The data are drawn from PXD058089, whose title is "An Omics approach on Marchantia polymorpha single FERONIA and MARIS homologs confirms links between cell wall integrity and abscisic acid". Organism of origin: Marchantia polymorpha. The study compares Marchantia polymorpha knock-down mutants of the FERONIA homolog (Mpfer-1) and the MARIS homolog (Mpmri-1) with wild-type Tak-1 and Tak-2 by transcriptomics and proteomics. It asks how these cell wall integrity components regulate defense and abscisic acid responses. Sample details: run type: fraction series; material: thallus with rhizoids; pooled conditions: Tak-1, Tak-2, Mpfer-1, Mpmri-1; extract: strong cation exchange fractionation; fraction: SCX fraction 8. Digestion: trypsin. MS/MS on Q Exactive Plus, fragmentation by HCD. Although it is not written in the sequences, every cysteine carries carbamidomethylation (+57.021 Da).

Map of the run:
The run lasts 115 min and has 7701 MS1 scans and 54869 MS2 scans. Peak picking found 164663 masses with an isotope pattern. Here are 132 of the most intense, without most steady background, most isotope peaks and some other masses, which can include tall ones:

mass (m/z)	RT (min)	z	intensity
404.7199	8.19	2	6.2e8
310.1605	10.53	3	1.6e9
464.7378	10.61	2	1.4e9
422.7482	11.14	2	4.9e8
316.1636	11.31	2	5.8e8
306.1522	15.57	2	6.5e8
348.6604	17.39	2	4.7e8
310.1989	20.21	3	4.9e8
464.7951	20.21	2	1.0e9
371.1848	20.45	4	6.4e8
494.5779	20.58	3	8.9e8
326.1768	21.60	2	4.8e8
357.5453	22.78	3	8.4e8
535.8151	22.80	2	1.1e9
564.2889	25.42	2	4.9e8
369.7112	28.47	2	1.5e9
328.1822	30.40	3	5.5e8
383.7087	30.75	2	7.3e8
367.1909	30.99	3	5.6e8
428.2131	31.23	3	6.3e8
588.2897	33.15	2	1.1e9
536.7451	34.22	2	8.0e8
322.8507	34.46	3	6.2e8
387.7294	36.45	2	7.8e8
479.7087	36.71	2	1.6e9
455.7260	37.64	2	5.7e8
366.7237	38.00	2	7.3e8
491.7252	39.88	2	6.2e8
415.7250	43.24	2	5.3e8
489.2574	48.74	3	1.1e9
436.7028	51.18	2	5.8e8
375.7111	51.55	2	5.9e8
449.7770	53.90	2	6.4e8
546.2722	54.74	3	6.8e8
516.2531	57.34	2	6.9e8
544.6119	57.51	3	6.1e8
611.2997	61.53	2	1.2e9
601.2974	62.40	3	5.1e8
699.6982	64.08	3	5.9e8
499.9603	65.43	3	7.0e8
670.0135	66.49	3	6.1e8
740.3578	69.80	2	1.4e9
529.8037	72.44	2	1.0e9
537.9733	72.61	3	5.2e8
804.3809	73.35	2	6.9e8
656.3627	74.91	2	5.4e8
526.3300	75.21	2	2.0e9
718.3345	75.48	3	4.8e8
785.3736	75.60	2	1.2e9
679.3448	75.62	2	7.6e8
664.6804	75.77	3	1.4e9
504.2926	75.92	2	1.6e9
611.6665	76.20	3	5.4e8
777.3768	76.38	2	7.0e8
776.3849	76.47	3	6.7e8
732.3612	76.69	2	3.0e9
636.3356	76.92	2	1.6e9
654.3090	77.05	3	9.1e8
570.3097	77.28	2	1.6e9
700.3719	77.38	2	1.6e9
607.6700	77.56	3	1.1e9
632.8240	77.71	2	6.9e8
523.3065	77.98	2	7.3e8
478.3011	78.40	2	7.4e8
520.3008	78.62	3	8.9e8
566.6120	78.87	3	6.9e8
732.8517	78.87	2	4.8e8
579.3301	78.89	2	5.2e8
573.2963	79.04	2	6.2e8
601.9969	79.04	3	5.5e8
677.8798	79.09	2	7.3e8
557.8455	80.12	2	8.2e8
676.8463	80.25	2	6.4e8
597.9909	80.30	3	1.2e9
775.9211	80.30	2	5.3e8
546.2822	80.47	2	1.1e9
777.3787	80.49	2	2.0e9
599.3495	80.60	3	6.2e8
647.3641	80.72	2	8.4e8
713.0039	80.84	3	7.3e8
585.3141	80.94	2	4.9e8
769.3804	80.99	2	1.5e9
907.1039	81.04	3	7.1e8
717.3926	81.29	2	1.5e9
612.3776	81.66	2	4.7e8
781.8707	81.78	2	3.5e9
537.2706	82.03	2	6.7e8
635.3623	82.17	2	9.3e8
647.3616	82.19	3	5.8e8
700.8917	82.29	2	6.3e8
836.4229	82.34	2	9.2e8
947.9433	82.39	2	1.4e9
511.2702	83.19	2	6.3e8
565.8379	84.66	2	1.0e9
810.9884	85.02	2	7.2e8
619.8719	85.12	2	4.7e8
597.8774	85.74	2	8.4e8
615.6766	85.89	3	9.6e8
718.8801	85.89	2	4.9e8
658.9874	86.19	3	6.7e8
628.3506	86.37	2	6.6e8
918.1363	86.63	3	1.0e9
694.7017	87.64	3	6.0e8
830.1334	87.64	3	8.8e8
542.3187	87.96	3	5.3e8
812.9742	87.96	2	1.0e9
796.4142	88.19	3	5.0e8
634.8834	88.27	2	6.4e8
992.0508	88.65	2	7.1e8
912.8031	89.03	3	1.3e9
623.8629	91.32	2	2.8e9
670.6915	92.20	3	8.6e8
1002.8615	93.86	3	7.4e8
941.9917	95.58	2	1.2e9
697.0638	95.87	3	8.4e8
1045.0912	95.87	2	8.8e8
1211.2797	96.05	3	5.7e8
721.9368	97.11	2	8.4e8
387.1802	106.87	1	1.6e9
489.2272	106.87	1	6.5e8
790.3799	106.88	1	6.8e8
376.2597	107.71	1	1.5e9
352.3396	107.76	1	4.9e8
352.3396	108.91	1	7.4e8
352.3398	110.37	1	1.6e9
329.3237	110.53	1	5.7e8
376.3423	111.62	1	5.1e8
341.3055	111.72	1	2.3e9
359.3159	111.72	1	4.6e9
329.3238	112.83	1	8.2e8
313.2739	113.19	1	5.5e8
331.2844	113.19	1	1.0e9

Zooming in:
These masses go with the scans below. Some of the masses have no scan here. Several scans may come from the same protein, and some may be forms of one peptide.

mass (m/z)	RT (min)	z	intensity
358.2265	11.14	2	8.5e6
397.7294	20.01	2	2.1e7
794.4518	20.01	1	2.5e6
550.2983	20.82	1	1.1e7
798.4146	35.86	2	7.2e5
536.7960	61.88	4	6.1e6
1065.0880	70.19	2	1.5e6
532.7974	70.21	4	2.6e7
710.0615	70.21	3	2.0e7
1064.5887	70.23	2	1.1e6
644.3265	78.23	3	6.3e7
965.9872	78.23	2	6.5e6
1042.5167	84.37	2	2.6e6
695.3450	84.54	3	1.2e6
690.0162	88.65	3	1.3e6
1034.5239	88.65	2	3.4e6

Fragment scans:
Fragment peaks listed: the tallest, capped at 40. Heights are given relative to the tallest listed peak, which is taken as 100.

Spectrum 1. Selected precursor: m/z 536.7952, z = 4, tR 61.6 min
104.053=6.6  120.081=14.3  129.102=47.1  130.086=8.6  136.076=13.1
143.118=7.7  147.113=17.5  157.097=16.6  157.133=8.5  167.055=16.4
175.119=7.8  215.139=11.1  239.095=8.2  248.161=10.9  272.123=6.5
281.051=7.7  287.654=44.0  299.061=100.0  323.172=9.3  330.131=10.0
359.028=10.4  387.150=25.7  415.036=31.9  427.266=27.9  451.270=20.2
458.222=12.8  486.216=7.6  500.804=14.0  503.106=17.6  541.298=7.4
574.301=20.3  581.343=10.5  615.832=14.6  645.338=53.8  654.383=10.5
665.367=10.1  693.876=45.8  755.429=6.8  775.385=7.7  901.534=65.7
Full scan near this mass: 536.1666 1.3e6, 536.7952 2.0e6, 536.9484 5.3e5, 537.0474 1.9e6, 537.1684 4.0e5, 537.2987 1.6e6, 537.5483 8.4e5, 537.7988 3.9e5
Annotated peaks: 147.113: y1 | 248.161: y2 | 901.534: y8 | 451.270: y8(2+) | 500.804: y9(2+) | 615.832: y11(2+) | 665.367: y12(2+) | 693.876: y13(2+) | 427.266: b4 | 574.301: b5 | 287.654: b5(2+) | 645.338: b6 | 323.172: b6(2+) | 129.102: y1-H2O | 130.086: y1-NH3 | 120.081: b2-H2O(2+) | 581.343: b6-CH4SO | 157.097: GV internal | 215.139: LT internal | 272.123: GVD internal | 330.131: VDD internal | 387.150: GVDD internal | 541.298: PSKEV internal | 654.383: PSKEVL internal | 104.053: imm(M)
Assignment: KQAVM(+15.99)AIGVDDVPSKEVLTK, 0.99
Source protein: D-3-phosphoglycerate dehydrogenase (AXG93_1333s1150, A0A176WQX5)

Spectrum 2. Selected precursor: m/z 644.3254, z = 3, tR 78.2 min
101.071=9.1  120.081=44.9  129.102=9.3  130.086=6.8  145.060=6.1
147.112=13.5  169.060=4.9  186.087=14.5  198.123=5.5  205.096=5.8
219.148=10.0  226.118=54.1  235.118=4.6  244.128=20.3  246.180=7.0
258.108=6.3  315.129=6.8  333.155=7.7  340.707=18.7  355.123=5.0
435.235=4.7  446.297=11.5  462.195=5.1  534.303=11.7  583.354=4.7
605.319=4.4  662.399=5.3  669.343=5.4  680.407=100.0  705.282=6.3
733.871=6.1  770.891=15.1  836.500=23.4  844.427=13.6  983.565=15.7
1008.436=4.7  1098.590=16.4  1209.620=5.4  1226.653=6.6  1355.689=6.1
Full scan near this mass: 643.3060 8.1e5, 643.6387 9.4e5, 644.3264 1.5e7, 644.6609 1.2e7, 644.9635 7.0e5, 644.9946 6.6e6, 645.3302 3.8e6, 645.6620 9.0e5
Annotated peaks: 147.112: y1 | 246.180: y2 | 446.297: y4 | 583.354: y5 | 680.407: y6 | 340.707: y6(2+) | 836.500: y8 | 983.565: y9 | 1098.590: y10 | 1226.653: y11 | 1355.689: y12 | 770.891: y14(2+) | 844.427: y15(2+) | 145.060: b2 | 244.128: b3 | 129.102: y1-H2O | 130.086: y1-NH3 | 662.399: y6-H2O | 1209.620: y11-NH3 | 605.319: y11-NH3(2+) | 669.343: y12-H2O(2+) | 733.871: y13-NH3(2+) | 226.118: b3-H2O | 186.087: GQ internal | 205.096: FG internal | 235.118: PH internal | 258.108: QE internal | 315.129: GQE internal | 333.155: FGQ internal | 435.235: PHSL internal | 462.195: FGQE internal | 534.303: PHSLV internal | 101.071: imm(Q) | 120.081: imm(F)
Assignment: GSVFGQEQDFGVPHSLVK, 0.99
Source protein: Uncharacterized protein (AXG93_1712s1150, A0A176VYW6)

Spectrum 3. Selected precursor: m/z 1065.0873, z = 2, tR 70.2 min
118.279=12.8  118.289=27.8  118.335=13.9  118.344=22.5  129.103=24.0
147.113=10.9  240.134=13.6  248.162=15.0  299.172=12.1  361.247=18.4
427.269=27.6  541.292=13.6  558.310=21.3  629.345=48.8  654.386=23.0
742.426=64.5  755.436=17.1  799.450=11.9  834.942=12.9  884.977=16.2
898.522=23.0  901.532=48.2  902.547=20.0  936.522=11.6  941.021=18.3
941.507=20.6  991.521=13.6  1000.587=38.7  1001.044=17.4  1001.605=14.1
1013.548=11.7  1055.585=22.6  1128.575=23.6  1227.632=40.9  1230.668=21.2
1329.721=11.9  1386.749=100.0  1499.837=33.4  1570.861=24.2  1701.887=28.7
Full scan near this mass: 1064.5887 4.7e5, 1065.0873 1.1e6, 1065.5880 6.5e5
Annotated peaks: 147.113: y1 | 248.162: y2 | 361.247: y3 | 901.532: y8 | 1000.587: y9 | 1230.668: y11 | 1329.721: y12 | 1386.749: y13 | 1499.837: y14 | 1570.861: y15 | 1701.887: y16 | 936.522: y18(2+) | 427.269: b4 | 558.310: b5 | 629.345: b6 | 742.426: b7 | 799.450: b8 | 898.522: b9 | 1013.548: b10 | 1128.575: b11 | 1227.632: b12 | 834.942: b16(2+) | 941.021: b18(2+) | 991.521: b19(2+) | 129.103: y1-H2O | 240.134: b2-NH3 | 1055.585: precursor-H2O(2+) | 299.172: QAV internal | 654.386: PSKEVL internal
Assignment: KQAVMAIGVDDVPSKEVLTK via the M+1 peak, 0.99
Source protein: D-3-phosphoglycerate dehydrogenase (AXG93_1333s1150, A0A176WQX5)

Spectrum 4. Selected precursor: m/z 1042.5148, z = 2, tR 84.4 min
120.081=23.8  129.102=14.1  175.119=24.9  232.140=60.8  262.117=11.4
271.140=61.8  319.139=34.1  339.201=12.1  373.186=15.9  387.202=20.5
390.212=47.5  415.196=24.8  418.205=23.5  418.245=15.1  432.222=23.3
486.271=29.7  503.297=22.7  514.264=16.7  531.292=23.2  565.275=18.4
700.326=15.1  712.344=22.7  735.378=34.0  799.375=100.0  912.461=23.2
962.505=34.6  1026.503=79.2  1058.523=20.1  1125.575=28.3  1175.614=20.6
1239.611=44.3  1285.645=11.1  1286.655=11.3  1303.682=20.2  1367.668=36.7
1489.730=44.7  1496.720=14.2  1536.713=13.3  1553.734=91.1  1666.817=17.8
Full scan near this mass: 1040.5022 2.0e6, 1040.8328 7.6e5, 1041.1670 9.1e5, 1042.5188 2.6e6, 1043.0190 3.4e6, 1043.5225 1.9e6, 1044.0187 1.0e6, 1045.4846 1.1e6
Annotated peaks: 175.119: y1 | 232.140: y2 | 418.245: y4 | 565.275: y5 | 712.344: y6 | 799.375: y7 | 912.461: y8 | 1026.503: y9 | 1125.575: y10 | 1239.611: y11 | 1367.668: y12 | 1496.720: y13 | 1553.734: y14 | 271.140: b3 | 418.205: b4 | 531.292: b5 | 1058.523: b10 | 1285.645: b12 | 735.378: y7-CH4SO | 962.505: y9-CH4SO | 1175.614: y11-CH4SO | 1489.730: y14-CH4SO | 1536.713: y14-NH3 | 514.264: b5-NH3 | 700.326: b7-NH3 | 129.102: a2 | 390.212: a4 | 503.297: a5 | 262.117: NF internal | 319.139: GNF internal | 432.222: GNFL internal | 120.081: imm(F) | 1286.655: b12 isotope
Assignment: VGNFLGEQNVNISFM(+15.99)SVGR, 0.99
Source protein: D-3-phosphoglycerate dehydrogenase (AXG93_1333s1150, A0A176WQX5)

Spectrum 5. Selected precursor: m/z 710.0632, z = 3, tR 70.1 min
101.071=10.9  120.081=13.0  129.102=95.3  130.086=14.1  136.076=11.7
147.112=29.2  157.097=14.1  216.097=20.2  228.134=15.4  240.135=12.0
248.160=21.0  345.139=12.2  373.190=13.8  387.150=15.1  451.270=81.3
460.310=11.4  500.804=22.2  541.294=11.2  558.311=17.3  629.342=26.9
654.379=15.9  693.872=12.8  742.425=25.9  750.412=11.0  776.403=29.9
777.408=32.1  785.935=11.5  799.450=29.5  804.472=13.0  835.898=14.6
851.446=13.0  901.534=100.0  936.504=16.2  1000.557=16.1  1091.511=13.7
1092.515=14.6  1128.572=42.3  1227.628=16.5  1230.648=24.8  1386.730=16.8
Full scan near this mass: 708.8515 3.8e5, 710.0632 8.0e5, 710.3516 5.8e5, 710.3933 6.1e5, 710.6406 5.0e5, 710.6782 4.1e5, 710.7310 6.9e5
Compared with scan 1, this peptide measures about 15.98 Da lighter. The peaks in common include that scan's y1, y2, y8, y8(2+), y9(2+) and y13(2+). Moved by the same mass: that scan's b5 to 558.311, b6 to 629.342.
Annotated peaks: 147.112: y1 | 248.160: y2 | 460.310: y4 | 804.472: y7 | 901.534: y8 | 451.270: y8(2+) | 500.804: y9(2+) | 1230.648: y11 | 1386.730: y13 | 693.872: y13(2+) | 750.412: y14(2+) | 785.935: y15(2+) | 851.446: y16(2+) | 936.504: y18(2+) | 1000.557: y19(2+) | 558.311: b5 | 629.342: b6 | 742.425: b7 | 799.450: b8 | 1128.572: b11 | 1227.628: b12 | 129.102: y1-H2O | 130.086: y1-NH3 | 240.135: b2-NH3 | 120.081: b2-H2O(2+) | 157.097: GV internal | 373.190: AVMA internal | 387.150: GVDD internal | 541.294: PSKEV internal | 654.379: PSKEVL internal | 101.071: imm(Q)
Assignment: KQAVMAIGVDDVPSKEVLTK, 0.99
Source protein: D-3-phosphoglycerate dehydrogenase (AXG93_1333s1150, A0A176WQX5)

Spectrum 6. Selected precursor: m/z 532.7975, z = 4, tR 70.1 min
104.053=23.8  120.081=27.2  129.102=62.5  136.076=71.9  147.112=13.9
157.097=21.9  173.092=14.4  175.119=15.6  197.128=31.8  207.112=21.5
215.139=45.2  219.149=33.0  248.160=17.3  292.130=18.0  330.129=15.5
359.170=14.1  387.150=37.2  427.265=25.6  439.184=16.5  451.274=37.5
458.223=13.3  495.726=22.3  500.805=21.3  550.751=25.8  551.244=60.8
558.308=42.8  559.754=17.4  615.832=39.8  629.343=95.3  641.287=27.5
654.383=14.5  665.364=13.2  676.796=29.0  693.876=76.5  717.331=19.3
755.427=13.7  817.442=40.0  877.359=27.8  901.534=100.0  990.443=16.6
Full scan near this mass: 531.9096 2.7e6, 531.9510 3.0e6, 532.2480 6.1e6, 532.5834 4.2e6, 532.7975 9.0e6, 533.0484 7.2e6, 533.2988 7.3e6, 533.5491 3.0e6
Same neutral mass as scan 5, at another charge and at about the same time. Shared peaks include that scan's b5, b6, y1, y2, y8, y8(2+), y9(2+) and y13(2+).
Annotated peaks: 147.112: y1 | 248.160: y2 | 901.534: y8 | 451.274: y8(2+) | 500.805: y9(2+) | 615.832: y11(2+) | 665.364: y12(2+) | 693.876: y13(2+) | 427.265: b4 | 558.308: b5 | 629.343: b6 | 129.102: y1-H2O | 120.081: b2-H2O(2+) | 157.097: GV internal | 197.128: VP internal | 215.139: LT internal | 330.129: VDD internal | 387.150: GVDD internal | 654.383: PSKEVL internal | 104.053: imm(M)
Assignment: KQAVMAIGVDDVPSKEVLTK, 0.99
Source protein: D-3-phosphoglycerate dehydrogenase (AXG93_1333s1150, A0A176WQX5)

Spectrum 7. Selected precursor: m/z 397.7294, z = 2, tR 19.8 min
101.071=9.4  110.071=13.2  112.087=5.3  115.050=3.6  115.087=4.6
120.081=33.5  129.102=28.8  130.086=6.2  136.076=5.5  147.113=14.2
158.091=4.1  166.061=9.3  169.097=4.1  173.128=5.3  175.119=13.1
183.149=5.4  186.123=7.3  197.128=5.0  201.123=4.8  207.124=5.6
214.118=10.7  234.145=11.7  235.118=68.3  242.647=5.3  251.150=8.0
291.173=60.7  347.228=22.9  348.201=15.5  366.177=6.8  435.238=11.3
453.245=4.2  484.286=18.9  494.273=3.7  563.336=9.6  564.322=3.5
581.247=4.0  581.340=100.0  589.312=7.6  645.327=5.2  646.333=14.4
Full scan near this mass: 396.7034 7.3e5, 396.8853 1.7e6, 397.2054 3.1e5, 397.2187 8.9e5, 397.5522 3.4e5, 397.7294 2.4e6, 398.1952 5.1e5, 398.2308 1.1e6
Annotated peaks: 147.113: y1 | 234.145: y2 | 347.228: y3 | 484.286: y4 | 242.647: y4(2+) | 581.340: y5 | 291.173: y5(2+) | 115.050: b2 | 214.118: b3 | 129.102: y1-H2O | 130.086: y1-NH3 | 186.123: a3 | 173.128: LS-CO internal | 197.128: VP internal | 201.123: LS internal | 207.124: PH-CO internal | 235.118: PH internal | 251.150: HL internal | 348.201: PHL internal | 435.238: PHLS internal | 110.071: imm(H)
Assignment: GGVPHLSK, 0.99
Source protein: D-3-phosphoglycerate dehydrogenase (AXG93_1333s1150, A0A176WQX5)

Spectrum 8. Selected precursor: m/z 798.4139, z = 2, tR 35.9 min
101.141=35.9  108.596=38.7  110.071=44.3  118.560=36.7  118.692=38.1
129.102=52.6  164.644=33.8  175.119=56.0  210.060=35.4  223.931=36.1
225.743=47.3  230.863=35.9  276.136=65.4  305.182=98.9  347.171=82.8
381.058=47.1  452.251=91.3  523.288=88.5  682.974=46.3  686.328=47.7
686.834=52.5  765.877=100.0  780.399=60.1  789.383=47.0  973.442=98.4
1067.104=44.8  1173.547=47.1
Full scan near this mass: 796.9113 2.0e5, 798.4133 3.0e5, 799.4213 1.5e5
Annotated peaks: no assignments
Assignment: no peptide assigned

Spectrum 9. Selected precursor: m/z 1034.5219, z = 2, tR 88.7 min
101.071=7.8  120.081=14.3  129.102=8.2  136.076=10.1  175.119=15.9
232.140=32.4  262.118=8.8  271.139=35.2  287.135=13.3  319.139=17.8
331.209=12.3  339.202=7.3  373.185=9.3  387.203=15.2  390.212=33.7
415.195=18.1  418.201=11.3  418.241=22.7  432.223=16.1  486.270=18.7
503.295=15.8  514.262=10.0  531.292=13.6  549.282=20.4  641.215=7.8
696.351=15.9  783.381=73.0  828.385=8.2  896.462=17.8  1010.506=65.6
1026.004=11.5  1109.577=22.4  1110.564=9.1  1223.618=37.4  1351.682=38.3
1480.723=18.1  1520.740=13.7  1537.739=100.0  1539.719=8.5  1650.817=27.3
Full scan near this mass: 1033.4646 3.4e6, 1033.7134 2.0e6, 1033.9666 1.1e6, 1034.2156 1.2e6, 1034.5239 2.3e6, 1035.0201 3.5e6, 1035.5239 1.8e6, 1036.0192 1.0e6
Relative to scan 4, this peptide measures about 15.99 Da lighter. Shared peaks include that scan's b3, b5, y1, y2 and y4. Moved by the same mass: that scan's y5 to 549.282, y6 to 696.351, y7 to 783.381, y8 to 896.462, y9 to 1010.506.
Annotated peaks: 175.119: y1 | 232.140: y2 | 331.209: y3 | 418.241: y4 | 549.282: y5 | 696.351: y6 | 783.381: y7 | 896.462: y8 | 1010.506: y9 | 1109.577: y10 | 1223.618: y11 | 1351.682: y12 | 1480.723: y13 | 1537.739: y14 | 271.139: b3 | 531.292: b5 | 514.262: b5-NH3 | 828.385: b8-NH3 | 129.102: a2 | 503.295: a5 | 1026.004: precursor-NH3(2+) | 262.118: NF internal | 319.139: GNF internal | 432.223: GNFL internal | 101.071: imm(Q) | 120.081: imm(F)
Assignment: VGNFLGEQNVNISFMSVGR, 0.99
Source protein: D-3-phosphoglycerate dehydrogenase (AXG93_1333s1150, A0A176WQX5)

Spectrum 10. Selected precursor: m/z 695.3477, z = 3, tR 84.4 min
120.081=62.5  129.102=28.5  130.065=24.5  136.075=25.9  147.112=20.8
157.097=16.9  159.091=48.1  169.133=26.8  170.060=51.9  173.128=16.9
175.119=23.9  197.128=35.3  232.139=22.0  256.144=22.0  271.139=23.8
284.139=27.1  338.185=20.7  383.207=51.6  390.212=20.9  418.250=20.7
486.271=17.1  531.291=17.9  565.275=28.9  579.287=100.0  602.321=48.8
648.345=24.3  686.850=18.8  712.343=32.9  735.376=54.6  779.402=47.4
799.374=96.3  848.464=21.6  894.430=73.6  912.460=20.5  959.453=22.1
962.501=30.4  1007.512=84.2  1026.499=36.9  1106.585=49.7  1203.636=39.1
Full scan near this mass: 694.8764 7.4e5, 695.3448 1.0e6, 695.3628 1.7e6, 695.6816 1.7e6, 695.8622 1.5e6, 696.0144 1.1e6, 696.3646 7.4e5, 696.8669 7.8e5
The same neutral mass as scan 4, in a different charge state and at about the same time. The peaks in common include scan 4's b5, y1, y2, y5, y6, y7, y8 and y9.
Annotated peaks: 175.119: y1 | 232.139: y2 | 565.275: y5 | 712.343: y6 | 799.374: y7 | 912.460: y8 | 1026.499: y9 | 157.097: b2 | 271.139: b3 | 531.291: b5 | 959.453: b9 | 648.345: y6-CH4SO | 735.376: y7-CH4SO | 848.464: y8-CH4SO | 962.501: y9-CH4SO | 129.102: a2 | 120.081: imm(F)
Assignment: VGNFLGEQNVNISFM(+15.99)SVGR, 0.99
Source protein: D-3-phosphoglycerate dehydrogenase (AXG93_1333s1150, A0A176WQX5)

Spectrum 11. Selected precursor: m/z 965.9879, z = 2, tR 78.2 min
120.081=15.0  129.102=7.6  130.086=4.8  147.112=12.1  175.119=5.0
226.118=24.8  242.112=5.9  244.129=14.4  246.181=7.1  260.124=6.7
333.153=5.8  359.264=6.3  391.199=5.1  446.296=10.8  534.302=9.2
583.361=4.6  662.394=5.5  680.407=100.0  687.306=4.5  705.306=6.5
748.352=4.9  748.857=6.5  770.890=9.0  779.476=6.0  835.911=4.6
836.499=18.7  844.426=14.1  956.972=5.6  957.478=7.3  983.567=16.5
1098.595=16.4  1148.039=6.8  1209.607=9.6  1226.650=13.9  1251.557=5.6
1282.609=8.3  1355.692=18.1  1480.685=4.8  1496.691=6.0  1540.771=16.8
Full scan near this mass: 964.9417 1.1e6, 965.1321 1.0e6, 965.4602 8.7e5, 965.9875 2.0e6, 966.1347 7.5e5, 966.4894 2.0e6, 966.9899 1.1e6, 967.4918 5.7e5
Same neutral mass as scan 2, at another charge and at about the same time. The peaks in common include scan 2's y6, y8, y9, y10, y11, y12, y14(2+) and y15(2+).
Annotated peaks: 147.112: y1 | 246.181: y2 | 359.264: y3 | 446.296: y4 | 583.361: y5 | 680.407: y6 | 779.476: y7 | 836.499: y8 | 983.567: y9 | 1098.595: y10 | 1226.650: y11 | 1355.692: y12 | 1540.771: y14 | 770.890: y14(2+) | 844.426: y15(2+) | 244.129: b3 | 391.199: b4 | 1251.557: b12 | 129.102: y1-H2O | 130.086: y1-NH3 | 662.394: y6-H2O | 835.911: y15-NH3(2+) | 226.118: b3-H2O | 687.306: b7-H2O | 956.972: precursor-H2O(2+) | 957.478: precursor-NH3(2+) | 333.153: FGQ internal | 534.302: PHSLV internal | 120.081: imm(F)
Assignment: GSVFGQEQDFGVPHSLVK, 0.99
Source protein: Uncharacterized protein (AXG93_1712s1150, A0A176VYW6)

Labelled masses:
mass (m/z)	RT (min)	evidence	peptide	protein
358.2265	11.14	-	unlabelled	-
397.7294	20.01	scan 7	GGVPHLSK	D-3-phosphoglycerate dehydrogenase (A0A176WQX5)
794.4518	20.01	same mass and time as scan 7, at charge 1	GGVPHLSK	D-3-phosphoglycerate dehydrogenase (A0A176WQX5)
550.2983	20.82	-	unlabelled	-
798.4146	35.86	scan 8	unlabelled	-
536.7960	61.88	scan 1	KQAVM(+15.99)AIGVDDVPSKEVLTK	D-3-phosphoglycerate dehydrogenase (A0A176WQX5)
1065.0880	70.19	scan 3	KQAVMAIGVDDVPSKEVLTK via the M+1 peak	D-3-phosphoglycerate dehydrogenase (A0A176WQX5)
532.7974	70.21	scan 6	KQAVMAIGVDDVPSKEVLTK	D-3-phosphoglycerate dehydrogenase (A0A176WQX5)
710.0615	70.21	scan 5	KQAVMAIGVDDVPSKEVLTK	D-3-phosphoglycerate dehydrogenase (A0A176WQX5)
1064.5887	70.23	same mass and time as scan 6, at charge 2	KQAVMAIGVDDVPSKEVLTK	D-3-phosphoglycerate dehydrogenase (A0A176WQX5)
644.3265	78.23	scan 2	GSVFGQEQDFGVPHSLVK	Uncharacterized protein (A0A176VYW6)
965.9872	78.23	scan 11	GSVFGQEQDFGVPHSLVK	Uncharacterized protein (A0A176VYW6)
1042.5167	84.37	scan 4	VGNFLGEQNVNISFM(+15.99)SVGR	D-3-phosphoglycerate dehydrogenase (A0A176WQX5)
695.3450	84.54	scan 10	VGNFLGEQNVNISFM(+15.99)SVGR	D-3-phosphoglycerate dehydrogenase (A0A176WQX5)
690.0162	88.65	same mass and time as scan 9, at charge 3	VGNFLGEQNVNISFMSVGR	D-3-phosphoglycerate dehydrogenase (A0A176WQX5)
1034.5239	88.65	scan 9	VGNFLGEQNVNISFMSVGR	D-3-phosphoglycerate dehydrogenase (A0A176WQX5)

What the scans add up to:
- Scans 1, 3, 4, 5, 6, 7, 9 and 10: 3 peptides of D-3-phosphoglycerate dehydrogenase (AXG93_1333s1150, A0A176WQX5). These scans cover residues 537-544, 573-591 and 596-615 of its 630 residues.